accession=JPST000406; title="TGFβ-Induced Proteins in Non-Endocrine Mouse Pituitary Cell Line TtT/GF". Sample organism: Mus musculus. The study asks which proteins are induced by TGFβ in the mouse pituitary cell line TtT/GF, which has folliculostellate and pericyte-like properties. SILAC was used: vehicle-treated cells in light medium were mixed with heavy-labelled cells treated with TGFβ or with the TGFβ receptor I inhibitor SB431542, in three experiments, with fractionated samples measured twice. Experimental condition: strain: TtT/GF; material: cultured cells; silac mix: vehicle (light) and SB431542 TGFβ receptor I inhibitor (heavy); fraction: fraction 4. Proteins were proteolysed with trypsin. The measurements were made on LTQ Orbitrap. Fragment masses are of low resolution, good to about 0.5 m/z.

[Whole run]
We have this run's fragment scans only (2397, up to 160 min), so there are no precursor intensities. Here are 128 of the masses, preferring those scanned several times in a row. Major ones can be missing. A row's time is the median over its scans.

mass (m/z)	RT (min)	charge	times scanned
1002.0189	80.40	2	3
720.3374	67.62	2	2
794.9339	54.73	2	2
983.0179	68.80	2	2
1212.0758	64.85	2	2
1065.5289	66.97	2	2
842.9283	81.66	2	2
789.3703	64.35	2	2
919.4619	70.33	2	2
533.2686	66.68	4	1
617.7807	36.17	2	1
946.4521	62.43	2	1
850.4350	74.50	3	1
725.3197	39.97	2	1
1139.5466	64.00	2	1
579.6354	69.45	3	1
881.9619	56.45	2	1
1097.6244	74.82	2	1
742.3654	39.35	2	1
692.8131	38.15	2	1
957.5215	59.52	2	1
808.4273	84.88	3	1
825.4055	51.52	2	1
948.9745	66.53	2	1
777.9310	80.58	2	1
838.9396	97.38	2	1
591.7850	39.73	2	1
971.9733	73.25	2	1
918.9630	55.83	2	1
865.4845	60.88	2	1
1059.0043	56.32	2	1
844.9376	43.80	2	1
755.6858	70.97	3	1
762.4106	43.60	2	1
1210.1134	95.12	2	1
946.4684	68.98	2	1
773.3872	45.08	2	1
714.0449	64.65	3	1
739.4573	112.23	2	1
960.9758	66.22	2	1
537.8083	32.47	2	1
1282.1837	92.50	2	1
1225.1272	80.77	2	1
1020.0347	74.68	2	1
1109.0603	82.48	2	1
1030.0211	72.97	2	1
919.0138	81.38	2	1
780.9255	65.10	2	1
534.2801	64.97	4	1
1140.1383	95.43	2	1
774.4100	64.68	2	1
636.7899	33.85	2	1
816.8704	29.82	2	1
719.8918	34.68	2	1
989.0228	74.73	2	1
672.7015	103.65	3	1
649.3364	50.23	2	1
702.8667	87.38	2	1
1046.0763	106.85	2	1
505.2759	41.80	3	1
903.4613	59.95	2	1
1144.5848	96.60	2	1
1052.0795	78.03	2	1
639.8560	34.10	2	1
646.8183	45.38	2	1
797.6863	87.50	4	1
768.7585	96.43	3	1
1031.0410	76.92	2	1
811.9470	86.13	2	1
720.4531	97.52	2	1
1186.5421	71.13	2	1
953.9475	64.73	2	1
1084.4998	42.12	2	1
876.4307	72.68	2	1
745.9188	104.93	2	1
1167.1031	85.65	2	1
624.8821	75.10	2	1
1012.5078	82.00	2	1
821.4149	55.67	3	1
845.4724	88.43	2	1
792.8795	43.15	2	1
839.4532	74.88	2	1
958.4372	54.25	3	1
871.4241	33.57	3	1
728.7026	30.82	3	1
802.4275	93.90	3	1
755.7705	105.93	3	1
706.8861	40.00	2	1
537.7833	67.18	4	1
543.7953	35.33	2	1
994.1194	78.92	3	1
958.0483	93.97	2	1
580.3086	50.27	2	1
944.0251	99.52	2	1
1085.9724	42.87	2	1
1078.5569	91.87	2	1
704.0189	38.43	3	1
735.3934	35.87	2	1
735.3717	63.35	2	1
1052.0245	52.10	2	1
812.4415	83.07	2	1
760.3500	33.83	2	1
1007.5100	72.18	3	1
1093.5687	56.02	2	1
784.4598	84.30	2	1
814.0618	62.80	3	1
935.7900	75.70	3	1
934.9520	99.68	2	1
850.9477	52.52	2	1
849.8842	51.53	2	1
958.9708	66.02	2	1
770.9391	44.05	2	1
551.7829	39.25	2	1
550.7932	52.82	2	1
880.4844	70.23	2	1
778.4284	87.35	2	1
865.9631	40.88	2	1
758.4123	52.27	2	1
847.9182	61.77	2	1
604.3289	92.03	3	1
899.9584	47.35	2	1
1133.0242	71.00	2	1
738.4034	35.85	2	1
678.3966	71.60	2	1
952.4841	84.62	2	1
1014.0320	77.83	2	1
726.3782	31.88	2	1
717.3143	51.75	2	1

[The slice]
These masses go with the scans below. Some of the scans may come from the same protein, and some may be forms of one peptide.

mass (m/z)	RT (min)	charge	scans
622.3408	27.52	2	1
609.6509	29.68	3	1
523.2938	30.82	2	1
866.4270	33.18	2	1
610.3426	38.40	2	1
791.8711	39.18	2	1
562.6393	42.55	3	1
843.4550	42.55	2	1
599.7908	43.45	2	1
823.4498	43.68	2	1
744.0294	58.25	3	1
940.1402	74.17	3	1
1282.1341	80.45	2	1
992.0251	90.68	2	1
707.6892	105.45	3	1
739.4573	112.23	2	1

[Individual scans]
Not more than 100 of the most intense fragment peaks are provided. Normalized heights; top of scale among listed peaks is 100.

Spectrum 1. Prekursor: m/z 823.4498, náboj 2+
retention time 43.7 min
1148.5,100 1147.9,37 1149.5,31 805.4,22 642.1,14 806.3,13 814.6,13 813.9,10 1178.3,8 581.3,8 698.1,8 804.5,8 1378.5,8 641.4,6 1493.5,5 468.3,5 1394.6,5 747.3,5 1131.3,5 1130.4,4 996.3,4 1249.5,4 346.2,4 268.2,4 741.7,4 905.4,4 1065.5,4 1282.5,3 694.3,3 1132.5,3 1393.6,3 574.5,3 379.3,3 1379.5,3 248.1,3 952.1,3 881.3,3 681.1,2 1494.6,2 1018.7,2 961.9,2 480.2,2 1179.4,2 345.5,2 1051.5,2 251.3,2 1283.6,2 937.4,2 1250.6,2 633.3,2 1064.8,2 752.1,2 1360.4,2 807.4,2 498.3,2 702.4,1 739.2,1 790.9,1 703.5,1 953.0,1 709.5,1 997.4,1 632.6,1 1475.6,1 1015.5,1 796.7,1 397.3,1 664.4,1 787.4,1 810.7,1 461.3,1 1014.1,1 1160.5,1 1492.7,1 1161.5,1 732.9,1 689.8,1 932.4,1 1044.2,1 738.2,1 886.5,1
Marked peaks:
268.2  y2
468.3  y4
581.3  y5
694.3  y6
1148.5  y10
1282.5  y11
642.1  y11^2
1065.5  b9
1178.3  b10
1249.5  b11
1378.5  b12
1493.5  b13
804.5  y7-H2O
805.4  y7-NH3
1130.4  y10-H2O
1131.3  y10-NH3
346.2  b3-H2O
480.2  b4-H2O
814.6  prec-H2O^2
1149.5  y10 isotope
1179.4  b10 isotope
1250.6  b11 isotope
1283.6  y11 isotope
1379.5  b12 isotope
1494.6  b13 isotope
Best candidate: YSLK(+6)PNDQILAEDK(+6)
Estimated probability: 99%

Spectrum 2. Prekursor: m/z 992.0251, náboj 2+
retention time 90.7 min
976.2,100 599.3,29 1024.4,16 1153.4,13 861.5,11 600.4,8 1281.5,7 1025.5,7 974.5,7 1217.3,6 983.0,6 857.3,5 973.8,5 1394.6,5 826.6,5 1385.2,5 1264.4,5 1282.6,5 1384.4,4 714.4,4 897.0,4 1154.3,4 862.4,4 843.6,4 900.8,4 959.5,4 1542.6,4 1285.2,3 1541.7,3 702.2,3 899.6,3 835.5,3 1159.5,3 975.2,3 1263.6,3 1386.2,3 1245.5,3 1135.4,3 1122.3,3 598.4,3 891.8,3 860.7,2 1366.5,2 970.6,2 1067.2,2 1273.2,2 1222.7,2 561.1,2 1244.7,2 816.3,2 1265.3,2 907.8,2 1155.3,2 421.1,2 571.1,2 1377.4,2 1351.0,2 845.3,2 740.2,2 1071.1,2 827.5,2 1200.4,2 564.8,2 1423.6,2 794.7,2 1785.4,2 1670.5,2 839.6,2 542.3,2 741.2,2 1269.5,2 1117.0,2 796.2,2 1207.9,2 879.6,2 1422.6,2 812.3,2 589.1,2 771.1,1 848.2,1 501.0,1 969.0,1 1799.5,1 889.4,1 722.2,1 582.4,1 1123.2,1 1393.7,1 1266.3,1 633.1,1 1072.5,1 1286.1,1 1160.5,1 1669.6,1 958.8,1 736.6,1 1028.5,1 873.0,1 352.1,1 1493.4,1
Marked peaks:
599.3  y5
714.4  y6
861.5  y7
1024.4  y8
1153.4  y9
1281.5  y10
1394.6  y11
1541.7  y12
835.5  y13^2
702.2  b6
959.5  b8
1122.3  b9
1384.4  b11
1135.4  y9-H2O
1263.6  y10-H2O
1264.4  y10-NH3
1366.5  b11-H2O
561.1  a5
983.0  prec-H2O^2
600.4  y5 isotope
862.4  y7 isotope
1025.5  y8 isotope
1123.2  b9 isotope
1154.3  y9 isotope
1265.3  y10-NH3 isotope
1282.6  y10 isotope
1542.6  y12 isotope
Best candidate: ALEQFLQEYFDGNLK(+6)R(+6)
Estimated probability: 99%

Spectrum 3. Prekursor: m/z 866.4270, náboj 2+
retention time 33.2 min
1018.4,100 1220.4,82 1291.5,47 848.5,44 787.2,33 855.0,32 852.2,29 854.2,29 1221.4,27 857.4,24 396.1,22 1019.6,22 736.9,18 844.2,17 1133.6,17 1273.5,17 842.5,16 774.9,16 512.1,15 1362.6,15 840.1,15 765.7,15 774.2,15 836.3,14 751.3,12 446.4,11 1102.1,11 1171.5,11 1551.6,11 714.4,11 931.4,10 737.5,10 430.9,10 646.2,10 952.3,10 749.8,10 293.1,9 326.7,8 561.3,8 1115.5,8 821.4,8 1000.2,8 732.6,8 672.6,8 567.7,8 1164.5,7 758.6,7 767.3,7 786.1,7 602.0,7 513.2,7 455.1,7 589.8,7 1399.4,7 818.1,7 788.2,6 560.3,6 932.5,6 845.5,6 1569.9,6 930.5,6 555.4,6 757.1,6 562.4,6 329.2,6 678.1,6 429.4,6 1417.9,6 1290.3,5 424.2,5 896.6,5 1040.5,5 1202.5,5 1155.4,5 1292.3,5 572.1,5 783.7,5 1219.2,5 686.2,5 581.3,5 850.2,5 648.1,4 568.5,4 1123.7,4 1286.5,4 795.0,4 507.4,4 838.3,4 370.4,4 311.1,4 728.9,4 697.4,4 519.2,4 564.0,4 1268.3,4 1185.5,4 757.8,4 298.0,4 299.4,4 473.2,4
Marked peaks:
561.3  y4
787.2  y6
844.2  y7
931.4  y8
1018.4  y9
1133.6  y10
1220.4  y11
1291.5  y12
646.2  y12^2
1362.6  y13
774.2  y15^2
512.1  b6
714.4  b8
1171.5  b13
1286.5  b14
1551.6  b16
298.0  y2-NH3
1202.5  y11-H2O
1273.5  y12-H2O
736.9  y14-H2O^2
424.2  b5-NH3
581.3  b7-H2O
1268.3  b14-H2O
1399.4  b15-H2O
686.2  a8
857.4  prec-H2O^2
513.2  b6 isotope
788.2  y6 isotope
932.5  y8 isotope
1221.4  y11 isotope
1292.3  y12 isotope
Best candidate: ALGQAASDSSGPEDMK(+6)R(+6)
Estimated probability: 99%

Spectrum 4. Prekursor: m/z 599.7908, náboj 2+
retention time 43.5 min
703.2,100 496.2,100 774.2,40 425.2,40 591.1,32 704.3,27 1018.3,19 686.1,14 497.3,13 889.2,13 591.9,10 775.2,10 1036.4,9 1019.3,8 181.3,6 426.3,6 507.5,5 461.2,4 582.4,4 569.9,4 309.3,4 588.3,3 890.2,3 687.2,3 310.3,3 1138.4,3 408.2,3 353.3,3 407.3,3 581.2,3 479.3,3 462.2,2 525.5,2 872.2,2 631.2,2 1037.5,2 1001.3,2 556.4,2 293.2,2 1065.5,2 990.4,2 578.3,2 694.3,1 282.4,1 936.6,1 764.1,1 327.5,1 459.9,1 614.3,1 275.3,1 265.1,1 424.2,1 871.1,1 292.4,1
Marked peaks:
181.3  y1
496.2  y3
774.2  y5
1036.4  y7
425.2  b3
588.3  b4
703.2  b5
1018.3  b7
479.3  y3-NH3
407.3  b3-H2O
408.2  b3-NH3
686.1  b5-NH3
889.2  y6 or b6
591.1  prec-H2O^2
426.3  b3 isotope
497.3  y3 isotope
687.2  b5-NH3 isotope
704.3  b5 isotope
775.2  y5 isotope
1019.3  b7 isotope
1037.5  y7 isotope
Best candidate: R(+6)FDYDWER(+6)
Estimated probability: 99%

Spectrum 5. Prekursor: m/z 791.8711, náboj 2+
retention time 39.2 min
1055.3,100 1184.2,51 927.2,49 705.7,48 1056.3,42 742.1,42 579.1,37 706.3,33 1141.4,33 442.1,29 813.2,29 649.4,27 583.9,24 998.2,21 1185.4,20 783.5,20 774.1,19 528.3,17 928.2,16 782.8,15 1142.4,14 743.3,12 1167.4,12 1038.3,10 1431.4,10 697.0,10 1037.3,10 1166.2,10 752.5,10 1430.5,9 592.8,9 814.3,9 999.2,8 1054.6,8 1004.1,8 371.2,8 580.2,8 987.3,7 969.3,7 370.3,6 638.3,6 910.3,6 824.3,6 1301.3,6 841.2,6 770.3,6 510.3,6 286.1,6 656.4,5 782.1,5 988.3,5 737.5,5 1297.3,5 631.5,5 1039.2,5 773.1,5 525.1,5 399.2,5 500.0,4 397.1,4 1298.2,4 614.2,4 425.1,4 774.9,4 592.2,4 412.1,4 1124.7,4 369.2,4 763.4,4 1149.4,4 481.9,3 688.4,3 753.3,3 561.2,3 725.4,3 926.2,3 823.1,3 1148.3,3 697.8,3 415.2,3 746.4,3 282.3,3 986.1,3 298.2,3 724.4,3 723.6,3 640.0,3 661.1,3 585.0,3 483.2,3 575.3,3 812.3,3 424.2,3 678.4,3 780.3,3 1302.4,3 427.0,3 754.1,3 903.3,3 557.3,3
Marked peaks:
442.1  y3
579.1  y4
742.1  y5
813.2  y6
927.2  y7
998.2  y8
1055.3  y9
1184.2  y10
592.8  y10^2
649.4  y11^2
705.7  y12^2
286.1  b3
399.2  b4
656.4  b7
770.3  b8
841.2  b9
1141.4  b11
1301.3  b12
1430.5  b13
425.1  y3-NH3
561.2  y4-H2O
910.3  y7-NH3
1037.3  y9-H2O
1038.3  y9-NH3
1167.4  y10-NH3
583.9  y10-H2O^2
697.0  y12-H2O^2
638.3  b7-H2O
824.3  b9-NH3
987.3  b10-NH3
371.2  a4
528.3  b5 or y9^2
782.8  prec-H2O^2
580.2  y4 isotope
743.3  y5 isotope
814.3  y6 isotope
928.2  y7 isotope
988.3  b10-NH3 isotope
999.2  y8 isotope
1039.2  y9-NH3 isotope
1056.3  y9 isotope
1142.4  b11 isotope
1185.4  y10 isotope
1302.4  b12 isotope
1431.4  b13 isotope
Best candidate: GDLLEGANAYHC(cam)EK(+6)
Estimated probability: 99%

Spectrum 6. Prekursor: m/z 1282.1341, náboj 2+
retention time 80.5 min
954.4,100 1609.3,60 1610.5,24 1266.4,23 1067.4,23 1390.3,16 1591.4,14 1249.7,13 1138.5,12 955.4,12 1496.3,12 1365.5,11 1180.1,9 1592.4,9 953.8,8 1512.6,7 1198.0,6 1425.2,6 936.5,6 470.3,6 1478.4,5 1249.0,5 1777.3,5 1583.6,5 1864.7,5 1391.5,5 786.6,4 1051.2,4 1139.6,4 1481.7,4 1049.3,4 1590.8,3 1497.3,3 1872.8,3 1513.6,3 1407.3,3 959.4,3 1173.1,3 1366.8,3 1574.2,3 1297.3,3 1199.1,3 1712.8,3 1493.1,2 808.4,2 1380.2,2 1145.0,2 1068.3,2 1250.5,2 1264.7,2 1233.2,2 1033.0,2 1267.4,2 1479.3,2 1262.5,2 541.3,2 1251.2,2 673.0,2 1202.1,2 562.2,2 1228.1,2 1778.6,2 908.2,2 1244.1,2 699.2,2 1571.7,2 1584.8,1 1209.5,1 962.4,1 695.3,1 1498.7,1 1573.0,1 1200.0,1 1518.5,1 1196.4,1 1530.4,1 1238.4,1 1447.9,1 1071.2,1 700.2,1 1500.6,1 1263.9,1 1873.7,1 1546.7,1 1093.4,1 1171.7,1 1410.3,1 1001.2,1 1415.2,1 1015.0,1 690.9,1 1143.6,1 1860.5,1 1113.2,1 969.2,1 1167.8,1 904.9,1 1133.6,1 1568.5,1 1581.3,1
Marked peaks:
470.3  y4
954.4  y10
1067.4  y11
1138.5  y12
1266.4  y13
1365.5  y14
1512.6  y15
1583.6  y16
1712.8  y17
1872.8  y18
1051.2  b9
1198.0  b10
1297.3  b11
1425.2  b12
1496.3  b13
1609.3  b14
1777.3  b16
1864.7  b17
1049.3  y11-H2O
1180.1  b10-H2O
1407.3  b12-H2O
1478.4  b13-H2O
1591.4  b14-H2O
955.4  y10 isotope
1068.3  y11 isotope
1139.6  y12 isotope
1199.1  b10 isotope
1267.4  y13 isotope
1497.3  b13 isotope
1513.6  y15 isotope
1584.8  y16 isotope
1610.5  b14 isotope
1873.7  y18 isotope
Best candidate: TQC(cam)TAEC(cam)EAFVQALPASGTAPLLK
Estimated probability: 99%

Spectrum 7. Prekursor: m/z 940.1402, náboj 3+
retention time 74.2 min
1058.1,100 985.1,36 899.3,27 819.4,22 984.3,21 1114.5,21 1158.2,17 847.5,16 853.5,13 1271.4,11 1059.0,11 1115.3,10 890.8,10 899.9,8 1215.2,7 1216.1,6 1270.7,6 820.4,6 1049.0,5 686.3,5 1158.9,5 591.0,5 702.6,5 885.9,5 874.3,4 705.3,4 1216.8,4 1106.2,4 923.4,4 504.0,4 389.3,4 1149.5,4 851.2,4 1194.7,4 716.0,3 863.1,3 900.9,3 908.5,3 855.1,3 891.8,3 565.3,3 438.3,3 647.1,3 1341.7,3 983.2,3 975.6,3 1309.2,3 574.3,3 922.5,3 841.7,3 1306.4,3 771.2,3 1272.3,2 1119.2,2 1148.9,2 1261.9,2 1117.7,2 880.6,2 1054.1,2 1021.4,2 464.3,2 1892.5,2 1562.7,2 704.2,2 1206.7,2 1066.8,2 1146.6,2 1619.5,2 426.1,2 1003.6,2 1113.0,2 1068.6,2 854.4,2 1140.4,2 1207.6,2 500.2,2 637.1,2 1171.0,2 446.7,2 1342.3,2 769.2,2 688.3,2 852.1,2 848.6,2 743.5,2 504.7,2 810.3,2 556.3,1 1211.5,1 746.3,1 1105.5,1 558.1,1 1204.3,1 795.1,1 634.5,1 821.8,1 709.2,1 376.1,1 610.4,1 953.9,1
Marked peaks:
464.3  y8^2
702.6  y12^2
771.2  y13^2
819.4  y14^2
899.3  y15^2
984.3  y17^2
1058.1  y18^2
1114.5  y19^2
1158.2  y20^2
853.5  y22^3
389.3  b3
704.2  b6
851.2  b7
908.5  b8
1021.4  b9
847.5  y22-H2O^3
574.3  b5-NH3
686.3  b6-H2O
852.1  b7 isotope
Best candidate: FIQDSIFGLC(cam)PHMTEDNK(+6)DLIQGK(+6)
Estimated probability: 99%

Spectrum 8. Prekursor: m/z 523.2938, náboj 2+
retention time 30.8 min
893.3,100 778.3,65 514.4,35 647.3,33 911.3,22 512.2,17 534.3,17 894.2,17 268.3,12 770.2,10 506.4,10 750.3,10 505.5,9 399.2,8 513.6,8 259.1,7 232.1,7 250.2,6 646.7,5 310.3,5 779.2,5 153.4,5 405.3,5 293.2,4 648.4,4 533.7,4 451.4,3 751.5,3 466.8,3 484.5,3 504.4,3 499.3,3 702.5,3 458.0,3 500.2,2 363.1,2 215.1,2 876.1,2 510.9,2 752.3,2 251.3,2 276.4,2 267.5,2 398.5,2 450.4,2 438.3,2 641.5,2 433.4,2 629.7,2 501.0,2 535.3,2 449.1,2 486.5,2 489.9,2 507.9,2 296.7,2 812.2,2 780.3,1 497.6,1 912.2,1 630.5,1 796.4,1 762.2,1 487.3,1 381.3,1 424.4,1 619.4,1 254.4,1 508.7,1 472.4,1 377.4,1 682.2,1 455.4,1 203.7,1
Marked peaks:
268.3  y2
399.2  y3
512.2  y4
770.2  y6
466.8  y7^2
276.4  b2
405.3  b3
534.3  b4
647.3  b5
778.3  b6
893.3  b7
250.2  y2-H2O
259.1  b2-NH3
506.4  a4
750.3  a6
514.4  prec-H2O^2
535.3  b4 isotope
648.4  b5 isotope
779.2  b6 isotope
894.2  b7 isotope
Best candidate: LR(+6)EEIMDK(+6)
Estimated probability: 99%

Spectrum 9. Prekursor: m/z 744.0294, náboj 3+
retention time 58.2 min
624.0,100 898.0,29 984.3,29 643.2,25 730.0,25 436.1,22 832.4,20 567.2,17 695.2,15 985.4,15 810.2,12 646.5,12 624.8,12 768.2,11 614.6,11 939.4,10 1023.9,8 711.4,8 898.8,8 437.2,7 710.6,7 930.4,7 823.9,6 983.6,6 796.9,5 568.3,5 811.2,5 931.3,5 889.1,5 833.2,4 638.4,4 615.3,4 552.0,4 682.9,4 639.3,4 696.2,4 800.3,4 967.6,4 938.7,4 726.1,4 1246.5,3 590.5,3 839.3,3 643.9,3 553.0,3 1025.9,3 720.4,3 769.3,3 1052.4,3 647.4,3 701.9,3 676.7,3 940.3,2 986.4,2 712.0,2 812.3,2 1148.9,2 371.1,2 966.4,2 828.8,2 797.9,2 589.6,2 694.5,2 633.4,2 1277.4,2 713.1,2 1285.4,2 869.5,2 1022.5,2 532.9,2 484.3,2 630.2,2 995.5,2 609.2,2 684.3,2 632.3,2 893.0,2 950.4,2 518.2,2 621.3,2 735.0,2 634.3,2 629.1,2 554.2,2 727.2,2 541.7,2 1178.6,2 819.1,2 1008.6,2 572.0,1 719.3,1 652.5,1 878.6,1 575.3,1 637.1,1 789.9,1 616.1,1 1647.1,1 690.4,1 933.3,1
Marked peaks:
436.1  y4
567.2  y5
695.2  y7
810.2  y8
939.4  y9
1052.4  y10
1246.5  y12
624.0  y12^2
930.4  y17^2
1023.9  y18^2
371.1  b3
984.3  b8
589.6  b10^2
646.5  b11^2
768.2  b13^2
796.9  b14^2
832.4  b15^2
898.0  b16^2
966.4  b8-H2O
701.9  b12-H2O^2
614.6  y17-H2O^3 or y12-H2O^2
437.2  y4 isotope
568.3  y5 isotope
696.2  y7 isotope
811.2  y8 isotope
940.3  y9 isotope
985.4  b8 isotope
Best candidate: SPWSNK(+6)YDPPLEDGAMPSAR(+6)
Estimated probability: 99%

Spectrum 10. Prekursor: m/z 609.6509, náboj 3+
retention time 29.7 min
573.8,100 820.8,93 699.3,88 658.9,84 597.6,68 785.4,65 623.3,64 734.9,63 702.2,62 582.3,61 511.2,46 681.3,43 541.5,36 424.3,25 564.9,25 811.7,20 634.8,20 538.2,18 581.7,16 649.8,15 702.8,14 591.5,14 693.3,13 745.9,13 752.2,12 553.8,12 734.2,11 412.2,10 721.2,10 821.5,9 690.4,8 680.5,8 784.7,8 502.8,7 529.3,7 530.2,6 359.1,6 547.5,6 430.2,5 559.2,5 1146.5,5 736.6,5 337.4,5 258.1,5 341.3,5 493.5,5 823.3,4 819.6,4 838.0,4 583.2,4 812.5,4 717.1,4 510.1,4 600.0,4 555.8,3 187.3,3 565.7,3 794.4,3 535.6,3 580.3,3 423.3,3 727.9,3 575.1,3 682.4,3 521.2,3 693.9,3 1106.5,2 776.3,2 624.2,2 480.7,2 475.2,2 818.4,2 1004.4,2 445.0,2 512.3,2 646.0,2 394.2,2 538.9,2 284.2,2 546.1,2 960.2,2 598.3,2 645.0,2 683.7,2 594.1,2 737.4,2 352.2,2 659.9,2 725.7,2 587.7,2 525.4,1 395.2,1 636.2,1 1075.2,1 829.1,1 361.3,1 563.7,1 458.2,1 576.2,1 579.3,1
Marked peaks:
424.3  y4
511.2  y5
582.3  y6
681.3  y7
1106.5  y12
553.8  y12^2
634.8  y13^2
699.3  y14^2
734.9  y15^2
785.4  y16^2
820.8  y17^2
258.1  b3
359.1  b4
430.2  b5
559.2  b6
721.2  b7
818.4  b8
1004.4  b10
502.8  b10^2
538.2  b11^2
1146.5  b12
573.8  b12^2
623.3  b13^2
658.9  b14^2
702.2  b15^2
745.9  b16^2
794.4  b17^2
838.0  b18^2
690.4  y14-H2O^2
564.9  b12-H2O^2
649.8  b14-H2O^2
412.2  y9^2 or b5-H2O
693.3  b15-H2O^2 or a7
512.3  y5 isotope
583.2  y6 isotope
682.4  y7 isotope
Best candidate: GEATAER(+6)PGEAAVASSPSK(+6)
Estimated probability: 99%

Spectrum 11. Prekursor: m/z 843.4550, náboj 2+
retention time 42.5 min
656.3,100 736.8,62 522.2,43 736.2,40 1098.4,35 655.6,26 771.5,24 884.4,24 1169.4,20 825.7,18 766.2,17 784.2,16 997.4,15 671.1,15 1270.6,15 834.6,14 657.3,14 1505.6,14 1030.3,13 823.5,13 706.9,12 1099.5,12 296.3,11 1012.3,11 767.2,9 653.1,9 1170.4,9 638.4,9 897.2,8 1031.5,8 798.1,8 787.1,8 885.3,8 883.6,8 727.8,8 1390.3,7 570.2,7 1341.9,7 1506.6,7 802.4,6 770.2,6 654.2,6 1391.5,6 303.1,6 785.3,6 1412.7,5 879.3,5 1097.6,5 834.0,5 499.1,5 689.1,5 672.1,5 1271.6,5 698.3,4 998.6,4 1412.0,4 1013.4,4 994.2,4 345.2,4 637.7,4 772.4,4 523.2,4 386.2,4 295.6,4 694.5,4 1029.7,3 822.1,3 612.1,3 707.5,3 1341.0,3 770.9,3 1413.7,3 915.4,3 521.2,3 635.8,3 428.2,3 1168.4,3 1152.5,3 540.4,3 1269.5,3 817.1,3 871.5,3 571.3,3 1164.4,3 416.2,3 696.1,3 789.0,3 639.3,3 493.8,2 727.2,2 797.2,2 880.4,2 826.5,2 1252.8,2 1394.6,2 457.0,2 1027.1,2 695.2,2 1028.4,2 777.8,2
Marked peaks:
522.2  y4
656.3  y5
771.5  y6
884.4  y7
997.4  y8
1098.4  y9
1169.4  y10
1270.6  y11
635.8  y11^2
1412.7  y13
706.9  y13^2
345.2  b3
416.2  b4
802.4  b8
915.4  b9
1030.3  b10
1505.6  b14
1152.5  y10-NH3
1394.6  y13-H2O
499.1  b5-H2O
570.2  b6-H2O
784.2  b8-H2O
1012.3  b10-H2O
671.1  b7-H2O or y12^2
834.6  prec-H2O^2
523.2  y4 isotope
571.3  b6-H2O isotope
657.3  y5 isotope
772.4  y6 isotope
785.3  b8-H2O isotope
885.3  y7 isotope
998.6  y8 isotope
1013.4  b10-H2O isotope
1031.5  b10 isotope
1099.5  y9 isotope
1170.4  y10 isotope
1271.6  y11 isotope
1413.7  y13 isotope
1506.6  b14 isotope
Best candidate: LC(cam)AATATILDK(+6)PEDR(+6)
Estimated probability: 99%

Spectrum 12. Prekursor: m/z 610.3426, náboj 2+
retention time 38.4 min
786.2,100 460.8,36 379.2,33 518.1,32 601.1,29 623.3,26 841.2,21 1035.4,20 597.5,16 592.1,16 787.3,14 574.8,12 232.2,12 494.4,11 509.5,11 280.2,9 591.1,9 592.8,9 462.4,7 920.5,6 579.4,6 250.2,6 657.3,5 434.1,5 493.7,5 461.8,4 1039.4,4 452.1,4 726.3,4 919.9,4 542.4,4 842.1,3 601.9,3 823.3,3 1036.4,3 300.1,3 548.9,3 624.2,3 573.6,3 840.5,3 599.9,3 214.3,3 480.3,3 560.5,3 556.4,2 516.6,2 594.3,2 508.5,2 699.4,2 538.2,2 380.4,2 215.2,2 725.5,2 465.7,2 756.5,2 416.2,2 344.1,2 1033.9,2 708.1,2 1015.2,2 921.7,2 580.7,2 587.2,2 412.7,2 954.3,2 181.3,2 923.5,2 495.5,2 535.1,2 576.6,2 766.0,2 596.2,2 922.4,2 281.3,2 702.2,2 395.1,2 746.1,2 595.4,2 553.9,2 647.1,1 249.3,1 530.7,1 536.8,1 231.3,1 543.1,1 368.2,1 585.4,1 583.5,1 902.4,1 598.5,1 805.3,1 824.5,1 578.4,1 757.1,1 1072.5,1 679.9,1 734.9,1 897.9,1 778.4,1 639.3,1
Marked peaks:
280.2  y2
379.2  y3
494.4  y4
623.3  y5
786.2  y6
920.5  y7
460.8  y7^2
1035.4  y8
518.1  y8^2
574.8  y9^2
300.1  b3
434.1  b4
597.5  b5
726.3  b6
841.2  b7
1039.4  b9
509.5  y8-H2O^2
579.4  b5-H2O
823.3  b7-H2O
601.1  prec-H2O^2
380.4  y3 isotope
495.5  y4 isotope
598.5  b5 isotope
624.2  y5 isotope
787.3  y6 isotope
842.1  b7 isotope
921.7  y7 isotope
1036.4  y8 isotope
Best candidate: ALDK(+6)YEDVVR(+6)
Estimated probability: 99%

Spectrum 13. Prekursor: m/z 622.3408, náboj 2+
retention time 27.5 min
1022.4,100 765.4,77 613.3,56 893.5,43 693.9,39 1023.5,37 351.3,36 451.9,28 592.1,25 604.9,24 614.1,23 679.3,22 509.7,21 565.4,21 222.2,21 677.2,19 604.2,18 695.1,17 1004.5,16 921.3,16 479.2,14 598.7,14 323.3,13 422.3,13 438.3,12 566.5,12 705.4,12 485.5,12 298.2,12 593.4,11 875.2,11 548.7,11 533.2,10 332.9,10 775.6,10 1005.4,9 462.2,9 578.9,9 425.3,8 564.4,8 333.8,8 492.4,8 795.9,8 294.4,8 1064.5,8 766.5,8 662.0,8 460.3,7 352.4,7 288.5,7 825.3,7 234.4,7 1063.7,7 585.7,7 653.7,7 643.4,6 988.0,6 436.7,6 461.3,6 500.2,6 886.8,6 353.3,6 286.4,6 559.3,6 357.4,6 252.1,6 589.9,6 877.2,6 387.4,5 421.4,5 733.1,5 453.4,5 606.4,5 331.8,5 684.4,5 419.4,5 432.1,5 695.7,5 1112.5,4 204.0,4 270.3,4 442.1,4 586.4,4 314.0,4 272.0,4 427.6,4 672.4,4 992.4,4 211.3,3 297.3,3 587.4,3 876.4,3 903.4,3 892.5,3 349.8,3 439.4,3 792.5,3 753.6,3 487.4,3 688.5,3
Marked peaks:
252.1  y2
565.4  y5
765.4  y7
893.5  y8
1022.4  y9
578.9  y10^2
222.2  b2
351.3  b3
479.2  b4
679.3  b6
792.5  b7
921.3  b8
992.4  b9
1004.5  y9-H2O
204.0  b2-H2O
462.2  b4-NH3
903.4  b8-H2O
323.3  y3 or a3
613.3  prec-H2O^2
352.4  b3 isotope
766.5  y7 isotope
1005.4  y9-H2O isotope
1023.5  y9 isotope
Best candidate: SK(+6)EQAELEAAR(+6)
Estimated probability: 99%

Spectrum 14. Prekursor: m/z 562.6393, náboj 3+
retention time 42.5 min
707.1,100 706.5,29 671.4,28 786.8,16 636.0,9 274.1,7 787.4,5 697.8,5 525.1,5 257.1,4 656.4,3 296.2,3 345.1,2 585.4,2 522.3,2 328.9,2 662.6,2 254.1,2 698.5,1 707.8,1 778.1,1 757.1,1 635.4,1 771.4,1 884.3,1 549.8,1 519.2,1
The same neutral mass as scan 11, in a different charge state and at about the same time. The peaks in common include that scan's b3, y4, y5, y11^2 and y13^2.
Marked peaks:
296.2  y2
522.3  y4
656.4  y5
585.4  y10^2
636.0  y11^2
671.4  y12^2
707.1  y13^2
786.8  y14^2
525.1  y14^3
274.1  b2
345.1  b3
697.8  y13-H2O^2
257.1  b2-NH3
Best candidate: LC(cam)AATATILDK(+6)PEDR(+6)
Estimated probability: 99%

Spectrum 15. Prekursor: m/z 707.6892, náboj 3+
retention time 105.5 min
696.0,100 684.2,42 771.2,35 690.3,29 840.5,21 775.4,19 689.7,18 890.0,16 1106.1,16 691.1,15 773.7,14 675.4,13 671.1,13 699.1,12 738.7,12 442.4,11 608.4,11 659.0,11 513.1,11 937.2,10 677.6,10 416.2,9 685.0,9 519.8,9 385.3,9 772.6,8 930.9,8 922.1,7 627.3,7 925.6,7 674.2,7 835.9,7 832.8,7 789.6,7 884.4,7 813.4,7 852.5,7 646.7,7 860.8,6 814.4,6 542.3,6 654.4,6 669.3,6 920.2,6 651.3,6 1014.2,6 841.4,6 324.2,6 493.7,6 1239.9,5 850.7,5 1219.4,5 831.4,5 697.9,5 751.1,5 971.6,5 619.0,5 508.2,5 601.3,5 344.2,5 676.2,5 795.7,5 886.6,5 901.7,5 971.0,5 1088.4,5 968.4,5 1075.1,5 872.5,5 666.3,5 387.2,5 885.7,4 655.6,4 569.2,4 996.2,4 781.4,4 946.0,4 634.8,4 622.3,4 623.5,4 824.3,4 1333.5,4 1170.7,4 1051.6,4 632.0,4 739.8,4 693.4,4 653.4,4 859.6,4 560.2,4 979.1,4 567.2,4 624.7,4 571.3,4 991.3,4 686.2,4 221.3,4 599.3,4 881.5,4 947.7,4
Marked peaks:
385.3  y3
442.4  y4
513.1  y5
627.3  y6
684.2  y7
771.2  y8
884.4  y9
508.2  y10^2
601.3  y12^2
890.0  y17^2
991.3  b10
840.5  b17^2
738.7  b15-H2O^2
Best candidate: AGTLSITEFADMLSGNAGGFR(+6)
Estimated probability: 99%

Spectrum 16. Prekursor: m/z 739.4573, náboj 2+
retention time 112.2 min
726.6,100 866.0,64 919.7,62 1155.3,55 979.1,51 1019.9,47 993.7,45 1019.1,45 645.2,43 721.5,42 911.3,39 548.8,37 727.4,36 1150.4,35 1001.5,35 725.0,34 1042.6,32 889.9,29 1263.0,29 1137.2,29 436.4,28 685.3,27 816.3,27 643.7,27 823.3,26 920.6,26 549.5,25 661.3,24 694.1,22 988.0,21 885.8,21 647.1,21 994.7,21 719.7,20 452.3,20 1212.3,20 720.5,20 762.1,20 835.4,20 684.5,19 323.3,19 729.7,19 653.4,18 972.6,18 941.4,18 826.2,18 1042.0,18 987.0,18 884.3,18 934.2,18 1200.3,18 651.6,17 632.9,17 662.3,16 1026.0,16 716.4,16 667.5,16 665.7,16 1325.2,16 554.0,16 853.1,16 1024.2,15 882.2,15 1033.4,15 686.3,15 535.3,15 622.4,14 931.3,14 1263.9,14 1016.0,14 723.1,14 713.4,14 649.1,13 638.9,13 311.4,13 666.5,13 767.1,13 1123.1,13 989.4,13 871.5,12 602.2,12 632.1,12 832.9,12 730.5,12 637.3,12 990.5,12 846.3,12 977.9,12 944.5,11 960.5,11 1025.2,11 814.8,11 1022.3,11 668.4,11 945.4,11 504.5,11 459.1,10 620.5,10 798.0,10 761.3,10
Marked peaks:
323.3  y3
436.4  y4
761.3  y7
1019.9  y9
1150.4  y10
459.1  b4
816.3  b7
1042.6  b9
1155.3  b10
911.3  b8-H2O
Best candidate: LTLMEEVLLLGLK(+6)
Estimated probability: 99%

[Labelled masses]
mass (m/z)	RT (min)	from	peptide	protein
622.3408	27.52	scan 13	SK(+6)EQAELEAAR(+6)	Plec
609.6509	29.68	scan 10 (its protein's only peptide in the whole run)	GEATAER(+6)PGEAAVASSPSK(+6)	Marcks (rests on one peptide)
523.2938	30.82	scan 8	LR(+6)EEIMDK(+6)	Ppl
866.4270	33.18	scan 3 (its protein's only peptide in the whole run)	ALGQAASDSSGPEDMK(+6)R(+6)	Nomo1 (rests on one peptide)
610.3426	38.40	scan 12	ALDK(+6)YEDVVR(+6)	Ppl
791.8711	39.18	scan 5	GDLLEGANAYHC(cam)EK(+6)	Usp9x (or a close relative)
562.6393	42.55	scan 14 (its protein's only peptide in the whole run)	LC(cam)AATATILDK(+6)PEDR(+6)	Ddt (rests on one peptide)
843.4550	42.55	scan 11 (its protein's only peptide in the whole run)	LC(cam)AATATILDK(+6)PEDR(+6)	Ddt (rests on one peptide)
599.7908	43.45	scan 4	R(+6)FDYDWER(+6)	Usp9x (or a close relative)
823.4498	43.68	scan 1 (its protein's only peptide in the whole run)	YSLK(+6)PNDQILAEDK(+6)	Adk (rests on one peptide)
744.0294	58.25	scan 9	SPWSNK(+6)YDPPLEDGAMPSAR(+6)	Capzb
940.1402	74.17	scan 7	FIQDSIFGLC(cam)PHMTEDNK(+6)DLIQGK(+6)	Pdia3
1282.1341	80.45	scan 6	TQC(cam)TAEC(cam)EAFVQALPASGTAPLLK	Ppl
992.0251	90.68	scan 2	ALEQFLQEYFDGNLK(+6)R(+6)	Pdia3
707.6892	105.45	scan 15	AGTLSITEFADMLSGNAGGFR(+6)	Plec
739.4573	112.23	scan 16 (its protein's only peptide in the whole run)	LTLMEEVLLLGLK(+6)	Golph3l (or a close relative) (rests on one peptide)

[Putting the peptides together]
- Scans 2 and 7: 2 peptides of Protein disulfide-isomerase A3 (Pdia3, P27773). These scans cover residues 235-258 and 348-363 of its 505 residues.
- Scans 4 and 5: 2 peptides of Ubiquitin carboxyl-terminal hydrolase 9X (Usp9x, P70398). These scans cover residues 1760-1773 and 1799-1806 of its 2559 residues. Each could also come from a close relative.
- Scans 6, 8 and 12: 3 peptides of Periplakin (Ppl, Q9R269). These scans cover residues 368-377, 562-585 and 1249-1256 of its 1755 residues.
- Scans 13 and 15: 2 peptides of Plectin (Plec, Q9QXS1). These scans cover residues 2106-2116 and 4368-4388 of its 4691 residues.